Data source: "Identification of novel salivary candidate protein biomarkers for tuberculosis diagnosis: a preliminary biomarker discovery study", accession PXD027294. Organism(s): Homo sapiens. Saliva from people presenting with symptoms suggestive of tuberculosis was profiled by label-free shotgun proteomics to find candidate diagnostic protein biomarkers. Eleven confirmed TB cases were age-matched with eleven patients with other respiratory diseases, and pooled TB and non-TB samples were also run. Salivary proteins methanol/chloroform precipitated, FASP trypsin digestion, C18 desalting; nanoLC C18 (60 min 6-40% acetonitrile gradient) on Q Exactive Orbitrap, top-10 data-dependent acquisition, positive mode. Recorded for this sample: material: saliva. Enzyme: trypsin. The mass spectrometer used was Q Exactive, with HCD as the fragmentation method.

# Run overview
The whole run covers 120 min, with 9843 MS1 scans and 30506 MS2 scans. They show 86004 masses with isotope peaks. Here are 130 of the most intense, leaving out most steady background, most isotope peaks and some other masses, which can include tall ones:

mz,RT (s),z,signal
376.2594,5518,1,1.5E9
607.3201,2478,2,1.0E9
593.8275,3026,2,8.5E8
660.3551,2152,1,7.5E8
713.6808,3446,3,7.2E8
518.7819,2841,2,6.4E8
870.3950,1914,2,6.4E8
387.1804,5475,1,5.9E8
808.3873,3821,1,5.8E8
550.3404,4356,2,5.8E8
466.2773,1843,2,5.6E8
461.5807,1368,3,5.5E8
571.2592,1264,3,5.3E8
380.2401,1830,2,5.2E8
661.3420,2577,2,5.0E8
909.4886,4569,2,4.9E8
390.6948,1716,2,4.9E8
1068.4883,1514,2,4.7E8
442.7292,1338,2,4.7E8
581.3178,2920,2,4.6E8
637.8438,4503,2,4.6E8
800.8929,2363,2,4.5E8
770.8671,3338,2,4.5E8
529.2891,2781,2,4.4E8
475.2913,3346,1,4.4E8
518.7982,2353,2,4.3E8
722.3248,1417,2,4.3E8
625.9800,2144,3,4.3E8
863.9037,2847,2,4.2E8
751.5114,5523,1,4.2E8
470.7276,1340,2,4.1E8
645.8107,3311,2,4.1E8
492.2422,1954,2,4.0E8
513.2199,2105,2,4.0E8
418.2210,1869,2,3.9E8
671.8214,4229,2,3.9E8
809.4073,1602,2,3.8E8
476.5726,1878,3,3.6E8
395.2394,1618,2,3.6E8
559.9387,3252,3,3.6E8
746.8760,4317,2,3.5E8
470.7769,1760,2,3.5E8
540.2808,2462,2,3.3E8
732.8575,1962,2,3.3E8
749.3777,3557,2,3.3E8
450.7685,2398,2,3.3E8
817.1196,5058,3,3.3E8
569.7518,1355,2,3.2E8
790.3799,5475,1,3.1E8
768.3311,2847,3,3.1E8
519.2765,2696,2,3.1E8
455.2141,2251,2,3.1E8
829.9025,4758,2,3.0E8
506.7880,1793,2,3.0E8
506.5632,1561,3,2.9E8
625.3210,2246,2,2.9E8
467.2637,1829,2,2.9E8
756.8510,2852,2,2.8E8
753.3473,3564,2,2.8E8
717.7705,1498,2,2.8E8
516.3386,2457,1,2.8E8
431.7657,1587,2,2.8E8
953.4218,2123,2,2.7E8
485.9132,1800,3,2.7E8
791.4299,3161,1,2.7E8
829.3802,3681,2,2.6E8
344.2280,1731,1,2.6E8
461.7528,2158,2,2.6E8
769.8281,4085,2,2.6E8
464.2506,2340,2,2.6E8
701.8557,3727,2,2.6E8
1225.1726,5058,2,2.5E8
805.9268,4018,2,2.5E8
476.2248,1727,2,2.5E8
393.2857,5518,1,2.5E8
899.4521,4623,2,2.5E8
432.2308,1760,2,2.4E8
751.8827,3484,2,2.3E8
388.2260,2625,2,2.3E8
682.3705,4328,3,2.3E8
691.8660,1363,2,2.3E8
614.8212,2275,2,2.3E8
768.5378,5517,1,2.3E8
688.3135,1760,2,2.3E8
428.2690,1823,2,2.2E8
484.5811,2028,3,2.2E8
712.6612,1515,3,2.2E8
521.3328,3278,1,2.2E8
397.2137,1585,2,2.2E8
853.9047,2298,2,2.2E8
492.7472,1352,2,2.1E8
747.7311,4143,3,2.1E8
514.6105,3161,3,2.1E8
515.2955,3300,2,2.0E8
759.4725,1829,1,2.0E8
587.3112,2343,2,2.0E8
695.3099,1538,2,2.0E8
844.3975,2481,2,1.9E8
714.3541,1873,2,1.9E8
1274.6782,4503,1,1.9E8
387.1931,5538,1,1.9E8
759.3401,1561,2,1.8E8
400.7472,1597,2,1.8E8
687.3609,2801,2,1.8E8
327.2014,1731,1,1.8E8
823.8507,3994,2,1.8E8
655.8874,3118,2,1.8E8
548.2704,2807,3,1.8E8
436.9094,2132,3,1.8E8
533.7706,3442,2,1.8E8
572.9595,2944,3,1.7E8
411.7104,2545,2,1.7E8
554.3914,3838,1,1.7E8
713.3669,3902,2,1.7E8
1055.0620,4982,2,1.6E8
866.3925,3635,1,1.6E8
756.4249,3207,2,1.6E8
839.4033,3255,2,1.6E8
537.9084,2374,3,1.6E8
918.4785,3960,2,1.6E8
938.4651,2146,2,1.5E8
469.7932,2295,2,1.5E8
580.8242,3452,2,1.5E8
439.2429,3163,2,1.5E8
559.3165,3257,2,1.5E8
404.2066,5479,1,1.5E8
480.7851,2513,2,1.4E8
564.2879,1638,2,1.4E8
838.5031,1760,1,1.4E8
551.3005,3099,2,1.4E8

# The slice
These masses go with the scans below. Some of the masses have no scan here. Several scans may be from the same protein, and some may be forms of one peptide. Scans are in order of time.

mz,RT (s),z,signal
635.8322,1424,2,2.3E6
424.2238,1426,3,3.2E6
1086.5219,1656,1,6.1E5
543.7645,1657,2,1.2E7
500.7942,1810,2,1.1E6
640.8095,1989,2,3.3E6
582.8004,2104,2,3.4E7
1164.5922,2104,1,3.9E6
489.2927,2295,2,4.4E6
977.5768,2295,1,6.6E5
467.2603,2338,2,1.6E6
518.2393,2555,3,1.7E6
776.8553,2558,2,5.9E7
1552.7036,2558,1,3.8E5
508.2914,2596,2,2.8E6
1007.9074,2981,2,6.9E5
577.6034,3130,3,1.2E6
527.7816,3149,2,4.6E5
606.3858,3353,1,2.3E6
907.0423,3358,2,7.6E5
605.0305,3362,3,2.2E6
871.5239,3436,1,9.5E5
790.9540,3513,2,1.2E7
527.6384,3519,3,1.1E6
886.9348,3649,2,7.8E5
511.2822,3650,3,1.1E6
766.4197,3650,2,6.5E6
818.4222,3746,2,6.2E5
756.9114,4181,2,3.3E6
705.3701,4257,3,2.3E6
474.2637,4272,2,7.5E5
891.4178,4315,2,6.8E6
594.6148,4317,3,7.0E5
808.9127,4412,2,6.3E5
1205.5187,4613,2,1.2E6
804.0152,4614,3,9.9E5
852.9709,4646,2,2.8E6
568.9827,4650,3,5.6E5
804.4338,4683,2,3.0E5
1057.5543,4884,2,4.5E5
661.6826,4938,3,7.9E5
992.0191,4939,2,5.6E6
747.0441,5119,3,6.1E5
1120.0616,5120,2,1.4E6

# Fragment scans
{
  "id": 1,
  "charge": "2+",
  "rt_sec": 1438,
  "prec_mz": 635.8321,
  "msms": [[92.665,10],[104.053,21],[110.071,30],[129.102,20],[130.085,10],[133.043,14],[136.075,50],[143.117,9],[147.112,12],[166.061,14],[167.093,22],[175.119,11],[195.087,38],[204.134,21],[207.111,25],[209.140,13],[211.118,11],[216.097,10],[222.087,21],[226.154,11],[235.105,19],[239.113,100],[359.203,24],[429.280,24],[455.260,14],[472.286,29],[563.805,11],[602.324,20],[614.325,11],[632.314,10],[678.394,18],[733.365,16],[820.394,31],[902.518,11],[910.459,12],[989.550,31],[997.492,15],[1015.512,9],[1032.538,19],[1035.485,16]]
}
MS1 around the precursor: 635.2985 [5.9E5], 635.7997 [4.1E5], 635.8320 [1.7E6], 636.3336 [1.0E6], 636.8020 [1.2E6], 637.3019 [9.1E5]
Rank 1: THSSLLC(cam)PK(carb)GK
Reliability: strong
Protein: Alpha-2-macroglobulin-like protein 1 (A2ML1, A8K2U0)
Matched peaks: [(147.112, "y1+"), (204.134, "y2+"), (472.286, "y4+"), (632.314, "y5+"), (1032.538, "y9+"), (239.113, "b2+"), (129.102, "y1-H2O+"), (130.085, "y1-NH3+"), (455.260, "y4-NH3+"), (1015.512, "y9-NH3+"), (211.118, "a2+"), (110.071, "Imm-H"), (133.043, "Imm-C(cam)")]

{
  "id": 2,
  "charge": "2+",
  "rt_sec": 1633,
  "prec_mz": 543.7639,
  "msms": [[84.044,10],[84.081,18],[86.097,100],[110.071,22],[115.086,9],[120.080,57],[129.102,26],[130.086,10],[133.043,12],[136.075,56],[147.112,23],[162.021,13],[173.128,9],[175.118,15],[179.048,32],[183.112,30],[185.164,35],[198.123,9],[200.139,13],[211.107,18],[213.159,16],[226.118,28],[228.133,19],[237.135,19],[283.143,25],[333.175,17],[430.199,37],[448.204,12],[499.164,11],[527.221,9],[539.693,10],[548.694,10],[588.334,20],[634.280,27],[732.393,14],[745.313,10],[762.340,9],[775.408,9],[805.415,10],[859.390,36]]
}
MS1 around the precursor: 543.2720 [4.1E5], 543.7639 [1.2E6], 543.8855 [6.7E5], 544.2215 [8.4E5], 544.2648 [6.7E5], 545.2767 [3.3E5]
Rank 1: LNPQWDGEK
Reliability: very strong
Protein: Lactoperoxidase (LPO, P22079)
Matched peaks: [(147.112, "y1+"), (333.175, "y3+"), (448.204, "y4+"), (634.280, "y5+"), (762.340, "y6+"), (859.390, "y7+"), (430.199, "y7++"), (228.133, "b2+"), (129.102, "y1-H2O+"), (130.086, "y1-NH3+"), (745.313, "y6-NH3+"), (211.107, "b2-NH3+"), (200.139, "a2+"), (527.221, "int(PQWD)"), (84.044, "Imm-E-H2O"), (84.081, "Imm-K-NH3"), (86.097, "Imm-L/I")]

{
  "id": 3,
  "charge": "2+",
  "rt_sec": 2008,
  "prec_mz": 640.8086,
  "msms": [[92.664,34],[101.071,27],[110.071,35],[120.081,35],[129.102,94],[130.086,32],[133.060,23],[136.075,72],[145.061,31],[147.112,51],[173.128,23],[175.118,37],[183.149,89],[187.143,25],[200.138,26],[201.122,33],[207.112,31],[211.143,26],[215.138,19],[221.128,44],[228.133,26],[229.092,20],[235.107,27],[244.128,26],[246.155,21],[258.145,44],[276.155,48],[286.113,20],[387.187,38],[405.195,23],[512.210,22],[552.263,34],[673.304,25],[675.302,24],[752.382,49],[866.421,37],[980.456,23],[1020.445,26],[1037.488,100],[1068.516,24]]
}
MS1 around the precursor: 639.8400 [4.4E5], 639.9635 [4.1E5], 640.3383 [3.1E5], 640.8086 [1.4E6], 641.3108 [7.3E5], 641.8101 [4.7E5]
Rank 1: SGVGNNISFEEK
Reliability: very strong
Protein: Alpha-2-macroglobulin-like protein 1 (A2ML1, A8K2U0)
Matched peaks: [(147.112, "y1+"), (276.155, "y2+"), (405.195, "y3+"), (552.263, "y4+"), (752.382, "y6+"), (866.421, "y7+"), (980.456, "y8+"), (1037.488, "y9+"), (145.061, "b2+"), (244.128, "b3+"), (129.102, "y1-H2O+"), (130.086, "y1-NH3+"), (258.145, "y2-H2O+"), (387.187, "y3-H2O+"), (1020.445, "y9-NH3+"), (512.210, "b6-NH3+"), (173.128, "int(IS-CO)"), (200.138, "int(NI-CO)"), (201.122, "int(IS)"), (207.112, "int(SF-CO)"), (228.133, "int(NI)"), (229.092, "int(NN)"), (235.107, "int(SF)"), (286.113, "int(GNN)"), (120.081, "Imm-F")]

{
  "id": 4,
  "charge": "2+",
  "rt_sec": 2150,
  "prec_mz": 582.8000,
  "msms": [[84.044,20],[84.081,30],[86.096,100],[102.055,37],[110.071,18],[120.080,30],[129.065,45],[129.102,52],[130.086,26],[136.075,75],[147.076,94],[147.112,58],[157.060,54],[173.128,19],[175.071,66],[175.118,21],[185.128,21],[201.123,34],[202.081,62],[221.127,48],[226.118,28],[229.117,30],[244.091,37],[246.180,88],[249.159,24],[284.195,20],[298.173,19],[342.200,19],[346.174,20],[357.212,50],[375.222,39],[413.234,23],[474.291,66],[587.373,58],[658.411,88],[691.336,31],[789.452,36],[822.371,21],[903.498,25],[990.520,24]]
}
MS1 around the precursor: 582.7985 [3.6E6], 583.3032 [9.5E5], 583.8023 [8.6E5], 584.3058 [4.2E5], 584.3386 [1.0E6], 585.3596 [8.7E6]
Rank 1: SSSNMAIVEVK
Reliability: very strong
Protein: Alpha-2-macroglobulin-like protein 1 (A2ML1, A8K2U0)
Matched peaks: [(147.112, "y1+"), (246.180, "y2+"), (375.222, "y3+"), (474.291, "y4+"), (587.373, "y5+"), (658.411, "y6+"), (789.452, "y7+"), (903.498, "y8+"), (990.520, "y9+"), (175.071, "b2+"), (129.102, "y1-H2O+"), (130.086, "y1-NH3+"), (357.212, "y3-H2O+"), (157.060, "b2-H2O+"), (244.091, "b3-H2O+"), (147.076, "a2+"), (185.128, "int(AI)"), (201.123, "int(VE-CO)"), (202.081, "int(SN)"), (229.117, "int(VE)"), (284.195, "int(AIV)"), (342.200, "int(IVE)"), (84.044, "Imm-E-H2O"), (84.081, "Imm-K-NH3"), (86.096, "Imm-L/I"), (102.055, "Imm-E")]

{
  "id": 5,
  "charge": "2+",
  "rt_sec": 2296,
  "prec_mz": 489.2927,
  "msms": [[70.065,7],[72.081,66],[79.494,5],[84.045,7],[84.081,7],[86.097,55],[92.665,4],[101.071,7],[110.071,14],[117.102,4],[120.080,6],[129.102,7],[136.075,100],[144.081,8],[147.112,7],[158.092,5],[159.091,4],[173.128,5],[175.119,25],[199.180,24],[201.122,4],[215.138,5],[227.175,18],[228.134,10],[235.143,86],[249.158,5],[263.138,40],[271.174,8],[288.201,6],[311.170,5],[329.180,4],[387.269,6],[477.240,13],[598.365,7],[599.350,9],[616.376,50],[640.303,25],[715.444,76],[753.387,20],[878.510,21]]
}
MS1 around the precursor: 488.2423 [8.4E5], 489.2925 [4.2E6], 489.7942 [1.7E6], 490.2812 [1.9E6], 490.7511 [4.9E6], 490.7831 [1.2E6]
Rank 1: VYVQTVLR
Reliability: very strong
Protein: Alpha-2-macroglobulin-like protein 1 (A2ML1, A8K2U0)
Matched peaks: [(175.119, "y1+"), (288.201, "y2+"), (387.269, "y3+"), (616.376, "y5+"), (715.444, "y6+"), (878.510, "y7+"), (263.138, "b2+"), (158.092, "y1-NH3+"), (271.174, "y2-NH3+"), (598.365, "y5-H2O+"), (599.350, "y5-NH3+"), (235.143, "a2+"), (173.128, "int(TV-CO)"), (201.122, "int(TV)"), (228.134, "int(VQ)"), (311.170, "int(VQT-H2O)"), (329.180, "int(VQT)"), (72.081, "Imm-V"), (84.045, "Imm-Q-NH3"), (86.097, "Imm-L/I"), (101.071, "Imm-Q"), (136.075, "Imm-Y")]

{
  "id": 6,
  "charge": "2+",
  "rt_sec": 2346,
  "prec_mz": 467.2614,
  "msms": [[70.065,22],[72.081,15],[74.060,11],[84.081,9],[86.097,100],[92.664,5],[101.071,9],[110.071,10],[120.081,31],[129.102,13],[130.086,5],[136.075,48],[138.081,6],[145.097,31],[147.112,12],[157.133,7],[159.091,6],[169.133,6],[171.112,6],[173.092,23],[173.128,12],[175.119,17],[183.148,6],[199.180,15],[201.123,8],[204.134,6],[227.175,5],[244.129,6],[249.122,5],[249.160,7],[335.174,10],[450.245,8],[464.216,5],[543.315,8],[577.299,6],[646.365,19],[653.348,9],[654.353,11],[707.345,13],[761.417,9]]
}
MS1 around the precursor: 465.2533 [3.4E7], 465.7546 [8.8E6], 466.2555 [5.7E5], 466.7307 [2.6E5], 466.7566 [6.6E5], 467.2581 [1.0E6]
Rank 1: TAALLEMGK
Reliability: strong
Protein: Alpha-2-macroglobulin-like protein 1 (A2ML1, A8K2U0)
Matched peaks: [(147.112, "y1+"), (204.134, "y2+"), (335.174, "y3+"), (464.216, "y4+"), (577.299, "y5+"), (761.417, "y7+"), (173.092, "b2+"), (244.129, "b3+"), (129.102, "y1-H2O+"), (130.086, "y1-NH3+"), (74.060, "a1+"), (145.097, "a2+"), (199.180, "int(LL-CO)"), (227.175, "int(LL)"), (84.081, "Imm-K-NH3"), (86.097, "Imm-L/I")]

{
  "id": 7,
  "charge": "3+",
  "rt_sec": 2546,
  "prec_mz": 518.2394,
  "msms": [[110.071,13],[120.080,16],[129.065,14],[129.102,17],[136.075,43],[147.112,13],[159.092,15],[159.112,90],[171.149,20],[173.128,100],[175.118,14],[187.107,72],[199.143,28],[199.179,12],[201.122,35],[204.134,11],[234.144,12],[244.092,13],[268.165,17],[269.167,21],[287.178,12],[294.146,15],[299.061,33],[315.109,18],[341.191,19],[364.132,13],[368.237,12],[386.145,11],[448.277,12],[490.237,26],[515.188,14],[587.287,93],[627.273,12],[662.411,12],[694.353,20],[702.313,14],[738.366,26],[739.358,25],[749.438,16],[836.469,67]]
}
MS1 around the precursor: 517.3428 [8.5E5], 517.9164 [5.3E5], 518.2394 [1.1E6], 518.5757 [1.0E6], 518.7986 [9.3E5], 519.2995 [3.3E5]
Rank 1: YSMVELQDPNSNR
Reliability: strong
Protein: Alpha-2-macroglobulin-like protein 1 (A2ML1, A8K2U0)
Matched peaks: [(175.118, "y1+"), (490.237, "y4+"), (587.287, "y5+"), (294.146, "y5++"), (702.313, "y6+"), (364.132, "b3-H2O+"), (136.075, "Imm-Y")]

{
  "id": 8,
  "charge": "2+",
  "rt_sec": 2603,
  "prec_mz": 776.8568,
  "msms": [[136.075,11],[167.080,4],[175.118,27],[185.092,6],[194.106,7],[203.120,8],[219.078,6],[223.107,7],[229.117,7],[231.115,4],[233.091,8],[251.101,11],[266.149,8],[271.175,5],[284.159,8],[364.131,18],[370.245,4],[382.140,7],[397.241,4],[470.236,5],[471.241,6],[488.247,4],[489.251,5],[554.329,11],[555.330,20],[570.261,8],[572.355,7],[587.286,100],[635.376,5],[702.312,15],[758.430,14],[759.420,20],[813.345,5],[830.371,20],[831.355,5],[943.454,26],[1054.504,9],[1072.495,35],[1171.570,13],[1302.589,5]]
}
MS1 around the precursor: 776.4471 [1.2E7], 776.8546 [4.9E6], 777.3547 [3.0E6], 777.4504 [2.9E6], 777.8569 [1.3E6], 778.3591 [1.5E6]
The same neutral mass as scan 7, in a different charge state. The peaks in common include that scan's y1+, y5+ and y6+.
Rank 1: YSMVELQDPNSNR
Reliability: very strong
Protein: Alpha-2-macroglobulin-like protein 1 (A2ML1, A8K2U0)
Matched peaks: [(175.118, "y1+"), (587.286, "y5+"), (702.312, "y6+"), (830.371, "y7+"), (943.454, "y8+"), (1072.495, "y9+"), (1171.570, "y10+"), (251.101, "b2+"), (382.140, "b3+"), (570.261, "y5-NH3+"), (813.345, "y7-NH3+"), (233.091, "b2-H2O+"), (364.131, "b3-H2O+"), (223.107, "a2+"), (203.120, "int(MV-CO)"), (219.078, "int(SM)"), (229.117, "int(VE)"), (231.115, "int(MV)"), (136.075, "Imm-Y")]

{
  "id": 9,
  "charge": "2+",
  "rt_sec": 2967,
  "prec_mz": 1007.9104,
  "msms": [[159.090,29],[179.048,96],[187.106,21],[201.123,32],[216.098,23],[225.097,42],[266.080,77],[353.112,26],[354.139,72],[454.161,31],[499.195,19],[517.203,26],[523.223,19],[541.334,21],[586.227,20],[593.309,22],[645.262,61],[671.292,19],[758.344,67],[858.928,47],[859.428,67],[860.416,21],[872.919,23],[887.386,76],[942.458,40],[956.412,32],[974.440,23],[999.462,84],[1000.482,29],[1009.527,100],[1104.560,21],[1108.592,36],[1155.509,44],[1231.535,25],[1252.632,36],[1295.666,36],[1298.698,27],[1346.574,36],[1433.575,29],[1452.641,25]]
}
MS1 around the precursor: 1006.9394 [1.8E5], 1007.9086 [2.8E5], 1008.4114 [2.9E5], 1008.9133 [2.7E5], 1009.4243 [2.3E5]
Rank 1: SHEYQLESWADSQTSSC(cam)
Reliability: very strong
Protein: Alpha-2-macroglobulin-like protein 1 (A2ML1, A8K2U0)
Matched peaks: [(179.048, "y1+"), (266.080, "y2+"), (353.112, "y3+"), (454.161, "y4+"), (225.097, "b2+"), (354.139, "b3+"), (517.203, "b4+"), (645.262, "b5+"), (758.344, "b6+"), (887.386, "b7+"), (1231.535, "b10+"), (1346.574, "b11+"), (499.195, "b4-H2O+"), (956.412, "b8-H2O+"), (216.098, "int(SQ)"), (159.090, "Imm-W")]

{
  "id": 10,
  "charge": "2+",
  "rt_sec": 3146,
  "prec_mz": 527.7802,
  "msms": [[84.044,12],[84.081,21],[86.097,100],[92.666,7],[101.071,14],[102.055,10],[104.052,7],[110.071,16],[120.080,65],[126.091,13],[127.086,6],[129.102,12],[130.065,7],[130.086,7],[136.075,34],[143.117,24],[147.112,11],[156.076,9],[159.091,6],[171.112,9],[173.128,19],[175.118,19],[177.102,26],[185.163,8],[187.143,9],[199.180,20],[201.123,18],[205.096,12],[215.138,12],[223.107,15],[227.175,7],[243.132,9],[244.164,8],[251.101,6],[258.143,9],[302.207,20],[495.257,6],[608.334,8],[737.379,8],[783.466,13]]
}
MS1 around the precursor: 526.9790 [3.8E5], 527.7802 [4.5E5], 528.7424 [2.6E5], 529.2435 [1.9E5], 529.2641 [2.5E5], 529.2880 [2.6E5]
Rank 1: GFLEIGYQK
Reliability: strong
Protein: Alpha-2-macroglobulin-like protein 1 (A2ML1, A8K2U0)
Matched peaks: [(147.112, "y1+"), (495.257, "y4+"), (608.334, "y5+"), (737.379, "y6+"), (205.096, "b2+"), (129.102, "y1-H2O+"), (130.086, "y1-NH3+"), (258.143, "y2-NH3+"), (177.102, "a2+"), (143.117, "int(IG-CO)"), (171.112, "int(IG)"), (215.138, "int(LE-CO)"), (243.132, "int(LE)"), (84.044, "Imm-E-H2O"), (84.081, "Imm-K-NH3"), (86.097, "Imm-L/I"), (101.071, "Imm-Q"), (102.055, "Imm-E"), (120.080, "Imm-F"), (136.075, "Imm-Y")]

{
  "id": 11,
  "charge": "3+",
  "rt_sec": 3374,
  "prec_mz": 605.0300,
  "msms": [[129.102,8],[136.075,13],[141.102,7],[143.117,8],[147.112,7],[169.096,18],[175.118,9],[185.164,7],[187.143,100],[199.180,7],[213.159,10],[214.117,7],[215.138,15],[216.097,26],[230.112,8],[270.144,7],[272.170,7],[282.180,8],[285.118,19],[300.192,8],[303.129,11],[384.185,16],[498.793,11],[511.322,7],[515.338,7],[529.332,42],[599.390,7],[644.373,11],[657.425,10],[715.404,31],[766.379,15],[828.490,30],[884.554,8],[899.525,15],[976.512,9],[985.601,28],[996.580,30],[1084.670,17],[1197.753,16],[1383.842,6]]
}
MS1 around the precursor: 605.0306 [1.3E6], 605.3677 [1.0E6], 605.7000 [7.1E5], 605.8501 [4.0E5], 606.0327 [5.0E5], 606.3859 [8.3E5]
Rank 1: TISQSVLVTNLKPATIK
Reliability: very strong
Protein: Alpha-2-macroglobulin-like protein 1 (A2ML1, A8K2U0)
Matched peaks: [(147.112, "y1+"), (529.332, "y5+"), (657.425, "y6+"), (884.554, "y8+"), (985.601, "y9+"), (1084.670, "y10+"), (1197.753, "y11+"), (1383.842, "y13+"), (215.138, "b2+"), (129.102, "y1-H2O+"), (511.322, "y5-H2O+"), (187.143, "a2+"), (141.102, "int(PA-CO)"), (169.096, "int(PA)"), (185.164, "int(VL-CO)"), (213.159, "int(VL)"), (216.097, "int(SQ)"), (270.144, "int(PAT)"), (282.180, "int(SVL-H2O)"), (285.118, "int(SQS-H2O)"), (300.192, "int(SVL)"), (303.129, "int(SQS)")]

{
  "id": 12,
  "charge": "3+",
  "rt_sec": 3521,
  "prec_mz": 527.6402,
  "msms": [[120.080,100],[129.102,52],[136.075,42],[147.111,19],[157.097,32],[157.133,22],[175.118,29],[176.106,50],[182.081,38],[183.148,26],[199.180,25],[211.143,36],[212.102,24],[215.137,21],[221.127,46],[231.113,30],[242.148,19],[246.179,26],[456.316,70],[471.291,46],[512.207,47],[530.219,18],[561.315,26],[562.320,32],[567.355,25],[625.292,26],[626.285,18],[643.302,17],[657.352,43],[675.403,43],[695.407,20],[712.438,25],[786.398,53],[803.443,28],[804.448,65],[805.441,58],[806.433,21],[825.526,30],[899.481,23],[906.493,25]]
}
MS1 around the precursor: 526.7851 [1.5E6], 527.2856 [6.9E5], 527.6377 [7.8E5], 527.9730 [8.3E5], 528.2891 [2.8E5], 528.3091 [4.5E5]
Rank 1: EGTNQLLLQQPLVK
Reliability: very strong
Protein: Alpha-2-macroglobulin-like protein 1 (A2ML1, A8K2U0)
Matched peaks: [(147.111, "y1+"), (246.179, "y2+"), (456.316, "y4+"), (712.438, "y6+"), (825.526, "y7+"), (530.219, "b5+"), (643.302, "b6+"), (129.102, "y1-H2O+"), (567.355, "y5-NH3+"), (695.407, "y6-NH3+"), (512.207, "b5-H2O+"), (625.292, "b6-H2O+"), (626.285, "b6-NH3+")]

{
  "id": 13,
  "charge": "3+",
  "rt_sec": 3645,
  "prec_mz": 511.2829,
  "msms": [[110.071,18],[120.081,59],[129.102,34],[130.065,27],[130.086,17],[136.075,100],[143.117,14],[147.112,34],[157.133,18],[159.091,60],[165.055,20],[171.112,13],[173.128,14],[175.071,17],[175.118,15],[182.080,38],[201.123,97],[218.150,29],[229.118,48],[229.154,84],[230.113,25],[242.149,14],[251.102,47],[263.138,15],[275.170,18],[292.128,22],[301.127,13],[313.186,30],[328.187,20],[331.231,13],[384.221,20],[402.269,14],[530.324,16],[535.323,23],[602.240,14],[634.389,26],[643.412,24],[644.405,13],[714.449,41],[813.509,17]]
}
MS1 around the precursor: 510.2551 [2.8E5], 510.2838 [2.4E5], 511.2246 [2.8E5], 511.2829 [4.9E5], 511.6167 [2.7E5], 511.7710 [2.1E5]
Rank 1: SSTQDTVVALQALAK
Reliability: very strong
Protein: Alpha-2-macroglobulin-like protein 1 (A2ML1, A8K2U0)
Matched peaks: [(147.112, "y1+"), (218.150, "y2+"), (331.231, "y3+"), (402.269, "y4+"), (530.324, "y5+"), (643.412, "y6+"), (714.449, "y7+"), (813.509, "y8+"), (175.071, "b2+"), (129.102, "y1-H2O+"), (130.086, "y1-NH3+"), (201.123, "y2-NH3+"), (602.240, "b6-H2O+"), (313.186, "int(ALQ)"), (384.221, "int(ALQA)")]

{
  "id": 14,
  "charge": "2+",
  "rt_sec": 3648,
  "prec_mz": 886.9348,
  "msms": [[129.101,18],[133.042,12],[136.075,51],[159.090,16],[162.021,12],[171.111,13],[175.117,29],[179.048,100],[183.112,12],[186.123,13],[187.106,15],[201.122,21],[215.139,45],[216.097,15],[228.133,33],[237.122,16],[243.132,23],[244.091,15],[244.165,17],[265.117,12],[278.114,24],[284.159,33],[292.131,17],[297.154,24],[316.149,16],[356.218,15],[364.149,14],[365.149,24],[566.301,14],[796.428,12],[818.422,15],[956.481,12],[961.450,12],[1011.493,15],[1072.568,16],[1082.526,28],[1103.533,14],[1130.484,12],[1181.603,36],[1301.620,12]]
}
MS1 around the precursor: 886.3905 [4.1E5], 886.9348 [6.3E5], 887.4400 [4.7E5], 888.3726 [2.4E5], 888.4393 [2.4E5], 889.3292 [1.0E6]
Rank 1: YTYGKPMLGAVQVSVC(cam)
Reliability: strong
Protein: Alpha-2-macroglobulin-like protein 1 (A2ML1, A8K2U0)
Matched peaks: [(179.048, "y1+"), (278.114, "y2+"), (365.149, "y3+"), (265.117, "b2+"), (1011.493, "b9+"), (1082.526, "b10+"), (1181.603, "b11+"), (237.122, "a2+"), (228.133, "int(GAV)"), (133.042, "Imm-C(cam)"), (136.075, "Imm-Y")]

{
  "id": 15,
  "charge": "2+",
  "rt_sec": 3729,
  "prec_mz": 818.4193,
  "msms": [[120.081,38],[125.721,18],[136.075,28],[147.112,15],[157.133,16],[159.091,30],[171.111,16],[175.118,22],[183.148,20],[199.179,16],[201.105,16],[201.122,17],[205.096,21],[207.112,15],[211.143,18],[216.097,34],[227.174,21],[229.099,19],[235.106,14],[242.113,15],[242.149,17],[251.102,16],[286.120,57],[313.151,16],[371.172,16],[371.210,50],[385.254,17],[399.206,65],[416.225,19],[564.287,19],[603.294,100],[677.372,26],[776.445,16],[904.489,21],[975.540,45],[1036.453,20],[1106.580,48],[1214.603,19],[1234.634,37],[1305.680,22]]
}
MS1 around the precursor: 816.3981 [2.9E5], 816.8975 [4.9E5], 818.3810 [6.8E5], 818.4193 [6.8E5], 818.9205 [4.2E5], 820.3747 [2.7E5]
Rank 1: GTTAAQMAQVLQFNR
Reliability: very strong
Protein: Serpin B10 (SERPINB10, P48595)
Matched peaks: [(175.118, "y1+"), (564.287, "y4+"), (677.372, "y5+"), (776.445, "y6+"), (904.489, "y7+"), (975.540, "y8+"), (1106.580, "y9+"), (1234.634, "y10+"), (1305.680, "y11+"), (242.113, "b3-H2O+"), (313.151, "b4-H2O+"), (120.081, "Imm-F")]

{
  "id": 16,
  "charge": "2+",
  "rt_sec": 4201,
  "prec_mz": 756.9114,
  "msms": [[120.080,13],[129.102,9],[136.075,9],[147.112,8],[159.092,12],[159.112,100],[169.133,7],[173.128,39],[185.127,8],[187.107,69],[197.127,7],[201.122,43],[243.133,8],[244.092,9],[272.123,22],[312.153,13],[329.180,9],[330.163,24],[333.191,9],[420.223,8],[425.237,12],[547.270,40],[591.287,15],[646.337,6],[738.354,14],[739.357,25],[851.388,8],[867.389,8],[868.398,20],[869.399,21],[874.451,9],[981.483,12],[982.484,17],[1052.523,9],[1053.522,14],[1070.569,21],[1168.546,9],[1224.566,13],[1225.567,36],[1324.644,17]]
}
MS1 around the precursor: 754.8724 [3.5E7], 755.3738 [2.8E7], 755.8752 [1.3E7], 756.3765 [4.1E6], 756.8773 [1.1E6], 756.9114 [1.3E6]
Rank 1: SLELPVDIVPDSTK
Reliability: very strong
Protein: Alpha-2-macroglobulin-like protein 1 (A2ML1, A8K2U0)
Matched peaks: [(147.112, "y1+"), (547.270, "y5+"), (646.337, "y6+"), (874.451, "y8+"), (1070.569, "y10+"), (201.122, "b2+"), (330.163, "b3+"), (129.102, "y1-H2O+"), (312.153, "b3-H2O+"), (425.237, "b4-H2O+"), (173.128, "a2+")]

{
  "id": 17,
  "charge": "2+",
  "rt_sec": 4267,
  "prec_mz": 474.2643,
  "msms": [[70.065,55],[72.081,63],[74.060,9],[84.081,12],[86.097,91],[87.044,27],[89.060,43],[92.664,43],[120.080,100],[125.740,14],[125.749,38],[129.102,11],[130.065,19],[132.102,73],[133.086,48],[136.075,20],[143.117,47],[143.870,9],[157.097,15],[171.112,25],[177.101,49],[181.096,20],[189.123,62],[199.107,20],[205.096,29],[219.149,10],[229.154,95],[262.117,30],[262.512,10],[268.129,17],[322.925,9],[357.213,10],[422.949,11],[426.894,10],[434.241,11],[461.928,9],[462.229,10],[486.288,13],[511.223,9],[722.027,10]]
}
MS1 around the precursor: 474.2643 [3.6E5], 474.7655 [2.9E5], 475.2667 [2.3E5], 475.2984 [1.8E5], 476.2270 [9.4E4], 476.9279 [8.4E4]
Rank 1: GFGLSPTVGL
Reliability: very strong
Protein: Alpha-2-macroglobulin-like protein 1 (A2ML1, A8K2U0)
Matched peaks: [(132.102, "y1+"), (189.123, "y2+"), (486.288, "y5+"), (205.096, "b2+"), (262.117, "b3+"), (462.229, "b5+"), (171.112, "y2-H2O+"), (177.101, "a2+"), (434.241, "a5+"), (129.102, "int(VG-CO)"), (157.097, "int(VG)"), (181.096, "int(PT-H2O)"), (199.107, "int(PT)"), (70.065, "Imm-P"), (72.081, "Imm-V"), (74.060, "Imm-T"), (86.097, "Imm-L/I"), (120.080, "Imm-F")]

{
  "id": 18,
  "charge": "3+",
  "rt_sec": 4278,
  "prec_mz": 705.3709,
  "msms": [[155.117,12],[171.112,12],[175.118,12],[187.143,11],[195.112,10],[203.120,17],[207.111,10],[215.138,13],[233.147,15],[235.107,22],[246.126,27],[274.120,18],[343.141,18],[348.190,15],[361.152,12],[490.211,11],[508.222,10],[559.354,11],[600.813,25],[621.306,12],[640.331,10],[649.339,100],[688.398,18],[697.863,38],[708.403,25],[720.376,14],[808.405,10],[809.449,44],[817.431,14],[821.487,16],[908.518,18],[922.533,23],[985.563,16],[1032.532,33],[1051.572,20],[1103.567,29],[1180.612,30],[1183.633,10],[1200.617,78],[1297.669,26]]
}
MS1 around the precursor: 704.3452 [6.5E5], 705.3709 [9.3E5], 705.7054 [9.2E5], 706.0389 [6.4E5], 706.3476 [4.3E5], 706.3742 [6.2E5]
Rank 1: C(cam)ISFLVPPPAGGTEEVATIR
Reliability: very strong
Protein: Alpha-2-macroglobulin-like protein 1 (A2ML1, A8K2U0)
Matched peaks: [(175.118, "y1+"), (559.354, "y5+"), (688.398, "y6+"), (1032.532, "y10+"), (1103.567, "y11+"), (1200.617, "y12+"), (600.813, "y12++"), (649.339, "y13++"), (697.863, "y14++"), (274.120, "b2+"), (361.152, "b3+"), (508.222, "b4+"), (621.306, "b5+"), (720.376, "b6+"), (817.431, "b7+"), (1297.669, "b13+"), (640.331, "y13-H2O++"), (343.141, "b3-H2O+"), (490.211, "b4-H2O+"), (246.126, "a2+"), (171.112, "int(VA)"), (187.143, "int(TI-CO)"), (195.112, "int(PP)"), (207.111, "int(SF-CO)"), (215.138, "int(TI)"), (235.107, "int(SF)"), (348.190, "int(ISF)")]

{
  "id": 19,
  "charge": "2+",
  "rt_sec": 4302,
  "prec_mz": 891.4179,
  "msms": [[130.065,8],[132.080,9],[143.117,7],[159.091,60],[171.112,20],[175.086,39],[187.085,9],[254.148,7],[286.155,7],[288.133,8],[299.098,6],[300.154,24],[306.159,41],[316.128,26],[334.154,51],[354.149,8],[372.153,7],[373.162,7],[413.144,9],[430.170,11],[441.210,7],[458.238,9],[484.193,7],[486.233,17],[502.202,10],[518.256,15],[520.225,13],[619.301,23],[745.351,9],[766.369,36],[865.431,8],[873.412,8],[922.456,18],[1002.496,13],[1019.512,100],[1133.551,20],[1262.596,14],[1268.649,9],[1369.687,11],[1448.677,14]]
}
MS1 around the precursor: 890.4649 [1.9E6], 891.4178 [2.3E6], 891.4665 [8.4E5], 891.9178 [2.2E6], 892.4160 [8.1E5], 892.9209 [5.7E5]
Rank 1: FWWENPGVFTNEQK
Reliability: very strong
Protein: Lactoperoxidase (LPO, P22079)
Matched peaks: [(518.256, "y4+"), (619.301, "y5+"), (766.369, "y6+"), (865.431, "y7+"), (922.456, "y8+"), (1019.512, "y9+"), (1133.551, "y10+"), (1262.596, "y11+"), (1448.677, "y12+"), (334.154, "b2+"), (520.225, "b3+"), (1002.496, "y9-NH3+"), (306.159, "a2+"), (254.148, "int(PGV)"), (288.133, "int(WE-CO)"), (316.128, "int(WE)"), (373.162, "int(WW)"), (430.170, "int(WEN)"), (484.193, "int(WWE-H2O)"), (502.202, "int(WWE)"), (159.091, "Imm-W")]

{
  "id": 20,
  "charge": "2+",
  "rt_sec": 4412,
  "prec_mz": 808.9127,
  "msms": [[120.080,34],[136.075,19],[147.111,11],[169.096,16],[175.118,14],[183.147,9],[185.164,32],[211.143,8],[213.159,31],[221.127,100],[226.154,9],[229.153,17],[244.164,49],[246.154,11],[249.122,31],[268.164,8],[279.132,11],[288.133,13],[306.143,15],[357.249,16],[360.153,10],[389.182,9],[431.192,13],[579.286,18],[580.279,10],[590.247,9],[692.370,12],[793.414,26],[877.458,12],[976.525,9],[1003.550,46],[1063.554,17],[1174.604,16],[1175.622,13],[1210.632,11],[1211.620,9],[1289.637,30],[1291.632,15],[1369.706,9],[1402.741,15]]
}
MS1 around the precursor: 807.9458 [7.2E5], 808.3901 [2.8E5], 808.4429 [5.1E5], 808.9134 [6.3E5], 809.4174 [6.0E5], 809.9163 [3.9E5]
Rank 1: TFGTFSVEEYVLPK
Reliability: very strong
Protein: Alpha-2-macroglobulin-like protein 1 (A2ML1, A8K2U0)
Matched peaks: [(147.111, "y1+"), (244.164, "y2+"), (357.249, "y3+"), (877.458, "y7+"), (976.525, "y8+"), (1063.554, "y9+"), (1210.632, "y10+"), (249.122, "b2+"), (306.143, "b3+"), (226.154, "y2-H2O+"), (288.133, "b3-H2O+"), (389.182, "b4-H2O+"), (221.127, "a2+"), (183.147, "int(LP-CO)"), (185.164, "int(VL-CO)"), (211.143, "int(LP)"), (213.159, "int(VL)"), (120.080, "Imm-F"), (136.075, "Imm-Y")]

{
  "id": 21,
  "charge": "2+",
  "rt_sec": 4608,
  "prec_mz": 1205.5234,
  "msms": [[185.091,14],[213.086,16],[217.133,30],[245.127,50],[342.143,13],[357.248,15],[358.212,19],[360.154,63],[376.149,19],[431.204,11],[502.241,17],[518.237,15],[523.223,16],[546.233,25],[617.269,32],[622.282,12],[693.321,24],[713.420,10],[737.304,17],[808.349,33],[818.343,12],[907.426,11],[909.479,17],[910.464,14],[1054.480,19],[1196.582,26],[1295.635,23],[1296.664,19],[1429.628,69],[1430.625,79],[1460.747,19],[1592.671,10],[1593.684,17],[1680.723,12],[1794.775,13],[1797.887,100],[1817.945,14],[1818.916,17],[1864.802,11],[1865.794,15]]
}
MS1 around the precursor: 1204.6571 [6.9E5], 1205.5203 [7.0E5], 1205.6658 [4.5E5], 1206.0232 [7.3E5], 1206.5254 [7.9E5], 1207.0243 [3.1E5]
Rank 1: DPFWANSYPYDFVDC(cam)SAIDK
Reliability: very strong
Protein: Lactoperoxidase (LPO, P22079)
Matched peaks: [(693.321, "y6+"), (808.349, "y7+"), (907.426, "y8+"), (1054.480, "y9+"), (1429.628, "y12+"), (1592.671, "y13+"), (1864.802, "y16+"), (213.086, "b2+"), (360.154, "b3+"), (546.233, "b4+"), (617.269, "b5+"), (818.343, "b7+"), (342.143, "b3-H2O+"), (185.091, "a2+"), (518.237, "a4+"), (376.149, "int(PYD)"), (431.204, "int(PFW)"), (502.241, "int(PFWA)"), (622.282, "int(PYDFV)"), (1430.625, "y12+ 13C"), (1593.684, "y13+ 13C"), (1865.794, "y16+ 13C")]

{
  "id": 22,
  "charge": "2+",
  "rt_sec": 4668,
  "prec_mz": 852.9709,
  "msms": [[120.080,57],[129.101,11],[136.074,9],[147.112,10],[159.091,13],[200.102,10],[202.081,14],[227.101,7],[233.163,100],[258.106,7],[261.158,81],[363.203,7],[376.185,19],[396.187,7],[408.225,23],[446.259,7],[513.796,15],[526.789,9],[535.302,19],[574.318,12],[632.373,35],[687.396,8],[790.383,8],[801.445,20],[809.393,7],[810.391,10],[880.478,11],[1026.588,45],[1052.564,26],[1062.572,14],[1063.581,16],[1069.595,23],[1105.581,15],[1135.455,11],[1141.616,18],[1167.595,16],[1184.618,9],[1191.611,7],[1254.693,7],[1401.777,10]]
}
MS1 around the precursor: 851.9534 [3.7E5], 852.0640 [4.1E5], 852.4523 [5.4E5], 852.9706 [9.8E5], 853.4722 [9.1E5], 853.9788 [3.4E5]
Rank 1: FIFIDPK(carb)NIQDALK
Reliability: strong
Protein: Alpha-2-macroglobulin-like protein 1 (A2ML1, A8K2U0)
Matched peaks: [(147.112, "y1+"), (446.259, "y4+"), (574.318, "y5+"), (687.396, "y6+"), (801.445, "y7+"), (1069.595, "y9+"), (535.302, "y9++"), (1184.618, "y10+"), (261.158, "b2+"), (408.225, "b3+"), (129.101, "y1-H2O+"), (1052.564, "y9-NH3+"), (526.789, "y9-NH3++"), (1167.595, "y10-NH3+"), (233.163, "a2+"), (376.185, "int(FID)"), (120.080, "Imm-F")]

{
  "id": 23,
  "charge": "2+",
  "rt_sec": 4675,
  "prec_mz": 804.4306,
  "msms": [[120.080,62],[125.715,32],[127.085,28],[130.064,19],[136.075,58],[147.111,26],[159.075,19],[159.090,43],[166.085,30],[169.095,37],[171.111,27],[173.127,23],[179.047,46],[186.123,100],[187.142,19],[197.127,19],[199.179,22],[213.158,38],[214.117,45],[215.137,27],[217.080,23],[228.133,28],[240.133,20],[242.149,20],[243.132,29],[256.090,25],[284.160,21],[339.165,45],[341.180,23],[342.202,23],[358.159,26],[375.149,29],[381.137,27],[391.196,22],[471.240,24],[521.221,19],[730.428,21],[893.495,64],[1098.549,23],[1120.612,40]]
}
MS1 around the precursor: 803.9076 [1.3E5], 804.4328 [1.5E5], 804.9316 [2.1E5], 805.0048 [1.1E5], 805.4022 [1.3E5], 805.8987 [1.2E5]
Rank 1: GTDTLNIYLDELIK
Reliability: strong
Protein: Alpha-2-macroglobulin-like protein 1 (A2ML1, A8K2U0)
Matched peaks: [(147.111, "y1+"), (730.428, "y6+"), (893.495, "y7+"), (1120.612, "y9+"), (159.075, "b2+"), (375.149, "b4+"), (256.090, "b3-H2O+"), (358.159, "int(LDE)"), (391.196, "int(NIY)"), (471.240, "int(LDEL)"), (521.221, "int(YLDE)"), (136.075, "Imm-Y")]

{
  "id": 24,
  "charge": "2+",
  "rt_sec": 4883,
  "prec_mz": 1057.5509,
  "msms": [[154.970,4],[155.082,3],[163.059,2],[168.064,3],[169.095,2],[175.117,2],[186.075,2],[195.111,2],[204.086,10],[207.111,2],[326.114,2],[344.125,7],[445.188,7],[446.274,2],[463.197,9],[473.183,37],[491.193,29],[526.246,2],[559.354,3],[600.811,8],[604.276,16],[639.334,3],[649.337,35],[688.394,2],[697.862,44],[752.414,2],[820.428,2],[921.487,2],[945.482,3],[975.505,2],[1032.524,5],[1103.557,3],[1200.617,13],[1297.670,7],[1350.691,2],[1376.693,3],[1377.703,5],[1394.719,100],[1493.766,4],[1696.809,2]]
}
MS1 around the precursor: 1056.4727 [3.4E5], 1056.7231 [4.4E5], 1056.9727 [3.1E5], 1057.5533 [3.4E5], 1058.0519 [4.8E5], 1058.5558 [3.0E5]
Same neutral mass as scan 18, in a different charge state, but 10 min later. Shared peaks include scan 18's y5+, y6+, y10+, y11+, y12+, y12++, y13++ and y14++.
Rank 1: C(cam)ISFLVPPPAGGTEEVATIR
Reliability: very strong
Protein: Alpha-2-macroglobulin-like protein 1 (A2ML1, A8K2U0)
Matched peaks: [(175.117, "y1+"), (559.354, "y5+"), (688.394, "y6+"), (975.505, "y9+"), (1032.524, "y10+"), (1103.557, "y11+"), (1200.617, "y12+"), (600.811, "y12++"), (649.337, "y13++"), (1394.719, "y14+"), (697.862, "y14++"), (1377.703, "y14-NH3+"), (169.095, "int(PA)"), (195.111, "int(PP)")]

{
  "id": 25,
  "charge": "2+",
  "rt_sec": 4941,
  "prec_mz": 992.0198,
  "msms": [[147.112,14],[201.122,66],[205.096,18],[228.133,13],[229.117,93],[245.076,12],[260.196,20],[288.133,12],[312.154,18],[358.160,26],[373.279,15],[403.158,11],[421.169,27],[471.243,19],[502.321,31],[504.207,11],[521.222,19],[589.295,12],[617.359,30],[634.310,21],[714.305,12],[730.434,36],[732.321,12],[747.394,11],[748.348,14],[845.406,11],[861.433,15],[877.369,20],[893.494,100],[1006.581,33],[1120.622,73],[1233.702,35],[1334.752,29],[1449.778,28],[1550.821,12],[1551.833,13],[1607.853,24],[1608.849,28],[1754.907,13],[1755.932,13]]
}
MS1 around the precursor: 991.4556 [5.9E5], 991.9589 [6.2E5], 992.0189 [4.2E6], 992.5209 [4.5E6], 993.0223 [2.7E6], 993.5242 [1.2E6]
Relative to scan 23, the neutral mass is about 375.18 Da heavier. Shared peaks include scan 23's y1+, y6+, y7+ and y9+.
Rank 1: VEFGTDTLNIYLDELIK
Reliability: very strong
Protein: Alpha-2-macroglobulin-like protein 1 (A2ML1, A8K2U0)
Matched peaks: [(147.112, "y1+"), (260.196, "y2+"), (373.279, "y3+"), (502.321, "y4+"), (730.434, "y6+"), (893.494, "y7+"), (1006.581, "y8+"), (1120.622, "y9+"), (1233.702, "y10+"), (1334.752, "y11+"), (1449.778, "y12+"), (1550.821, "y13+"), (1607.853, "y14+"), (1754.907, "y15+"), (229.117, "b2+"), (732.321, "b7-H2O+"), (845.406, "b8-H2O+"), (201.122, "a2+"), (205.096, "int(FG)"), (228.133, "int(LN)"), (245.076, "int(DE)"), (358.160, "int(LDE)"), (421.169, "int(FGTD)"), (471.243, "int(LDEL)"), (521.222, "int(YLDE)"), (1551.833, "y13+ 13C"), (1608.849, "y14+ 13C")]

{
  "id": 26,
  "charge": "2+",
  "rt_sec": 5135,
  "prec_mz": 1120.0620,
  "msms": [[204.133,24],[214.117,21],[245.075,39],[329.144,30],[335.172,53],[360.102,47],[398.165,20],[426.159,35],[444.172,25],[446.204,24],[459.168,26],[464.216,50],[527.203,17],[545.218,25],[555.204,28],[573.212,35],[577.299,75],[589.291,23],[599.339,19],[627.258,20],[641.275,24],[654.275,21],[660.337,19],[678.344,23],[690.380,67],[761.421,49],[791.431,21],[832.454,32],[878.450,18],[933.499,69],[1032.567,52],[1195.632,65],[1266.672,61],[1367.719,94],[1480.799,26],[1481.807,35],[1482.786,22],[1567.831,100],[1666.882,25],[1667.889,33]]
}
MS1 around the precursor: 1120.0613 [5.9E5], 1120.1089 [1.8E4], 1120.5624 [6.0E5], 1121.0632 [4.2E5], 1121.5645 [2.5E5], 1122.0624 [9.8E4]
Compared with scan 6, the neutral mass is about 1305.60 Da heavier. The peaks in common include scan 6's y2+, y3+, y4+, y5+ and y7+.
Rank 1: GGVDDEVSLTAYVTAALLEMGK
Reliability: very strong
Protein: Alpha-2-macroglobulin-like protein 1 (A2ML1, A8K2U0)
Matched peaks: [(204.133, "y2+"), (335.172, "y3+"), (464.216, "y4+"), (577.299, "y5+"), (690.380, "y6+"), (761.421, "y7+"), (832.454, "y8+"), (933.499, "y9+"), (1032.567, "y10+"), (1195.632, "y11+"), (1266.672, "y12+"), (1367.719, "y13+"), (1480.799, "y14+"), (1567.831, "y15+"), (1666.882, "y16+"), (214.117, "b3+"), (329.144, "b4+"), (444.172, "b5+"), (573.212, "b6+"), (446.204, "y4-H2O+"), (426.159, "b5-H2O+"), (555.204, "b6-H2O+"), (654.275, "b7-H2O+"), (545.218, "a6+"), (245.075, "int(DE)"), (360.102, "int(DDE)"), (459.168, "int(VDDE)"), (1481.807, "y14+ 13C"), (1667.889, "y16+ 13C")]

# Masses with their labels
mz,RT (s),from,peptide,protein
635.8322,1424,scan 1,THSSLLC(cam)PK(carb)GK,A2ML1
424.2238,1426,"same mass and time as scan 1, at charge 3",THSSLLC(cam)PK(carb)GK,A2ML1
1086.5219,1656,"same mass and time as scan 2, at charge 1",LNPQWDGEK,LPO
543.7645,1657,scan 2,LNPQWDGEK,LPO
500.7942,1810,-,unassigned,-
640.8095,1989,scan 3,SGVGNNISFEEK,A2ML1
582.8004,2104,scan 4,SSSNMAIVEVK,A2ML1
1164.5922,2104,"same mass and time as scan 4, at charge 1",SSSNMAIVEVK,A2ML1
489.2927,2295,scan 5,VYVQTVLR,A2ML1
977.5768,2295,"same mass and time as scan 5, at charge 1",VYVQTVLR,A2ML1
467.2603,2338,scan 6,TAALLEMGK,A2ML1
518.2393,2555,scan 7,YSMVELQDPNSNR,A2ML1
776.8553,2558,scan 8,YSMVELQDPNSNR,A2ML1
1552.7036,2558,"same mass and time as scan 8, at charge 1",YSMVELQDPNSNR,A2ML1
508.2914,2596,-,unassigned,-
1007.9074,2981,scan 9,SHEYQLESWADSQTSSC(cam),A2ML1
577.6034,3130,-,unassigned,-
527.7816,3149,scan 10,GFLEIGYQK,A2ML1
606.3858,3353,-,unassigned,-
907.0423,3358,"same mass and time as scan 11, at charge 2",TISQSVLVTNLKPATIK,A2ML1
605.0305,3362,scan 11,TISQSVLVTNLKPATIK,A2ML1
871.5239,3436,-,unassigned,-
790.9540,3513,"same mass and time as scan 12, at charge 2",EGTNQLLLQQPLVK,A2ML1
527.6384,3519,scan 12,EGTNQLLLQQPLVK,A2ML1
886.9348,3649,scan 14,YTYGKPMLGAVQVSVC(cam),A2ML1
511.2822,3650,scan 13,SSTQDTVVALQALAK,A2ML1
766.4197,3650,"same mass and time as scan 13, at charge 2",SSTQDTVVALQALAK,A2ML1
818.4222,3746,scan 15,GTTAAQMAQVLQFNR,SERPINB10
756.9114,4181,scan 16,SLELPVDIVPDSTK,A2ML1
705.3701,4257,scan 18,C(cam)ISFLVPPPAGGTEEVATIR,A2ML1
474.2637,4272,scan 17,GFGLSPTVGL,A2ML1
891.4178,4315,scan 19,FWWENPGVFTNEQK,LPO
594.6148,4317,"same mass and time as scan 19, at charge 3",FWWENPGVFTNEQK,LPO
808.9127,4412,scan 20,TFGTFSVEEYVLPK,A2ML1
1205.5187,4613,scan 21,DPFWANSYPYDFVDC(cam)SAIDK,LPO
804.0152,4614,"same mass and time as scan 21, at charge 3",DPFWANSYPYDFVDC(cam)SAIDK,LPO
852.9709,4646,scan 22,FIFIDPK(carb)NIQDALK,A2ML1
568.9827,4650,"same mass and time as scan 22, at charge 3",FIFIDPK(carb)NIQDALK,A2ML1
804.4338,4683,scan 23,GTDTLNIYLDELIK,A2ML1
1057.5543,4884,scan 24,C(cam)ISFLVPPPAGGTEEVATIR,A2ML1
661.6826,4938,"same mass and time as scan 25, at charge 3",VEFGTDTLNIYLDELIK,A2ML1
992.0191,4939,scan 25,VEFGTDTLNIYLDELIK,A2ML1
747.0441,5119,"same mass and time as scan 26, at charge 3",GGVDDEVSLTAYVTAALLEMGK,A2ML1
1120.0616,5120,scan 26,GGVDDEVSLTAYVTAALLEMGK,A2ML1

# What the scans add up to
- Scans 1, 3, 4, 5, 6, 7, 8, 9, 10, 11, 12, 13, 14, 16, 17, 18, 20, 22, 23, 24, 25 and 26: 20 peptides of Alpha-2-macroglobulin-like protein 1 (A2ML1, A8K2U0). These scans cover residues 78-97, 99-110, 155-167, 205-218, 244-259, 775-784, 829-845, 913-923, 930-943, 1004-1012, 1051-1064, 1089-1110, 1236-1250, 1308-1315, 1360-1370, 1379-1392, 1394-1410 and 1418-1434 of its 1454 residues.
- Scans 2, 19 and 21: 3 peptides of Lactoperoxidase (LPO, P22079). These scans cover residues 400-408, 645-658 and 682-701 of its 712 residues.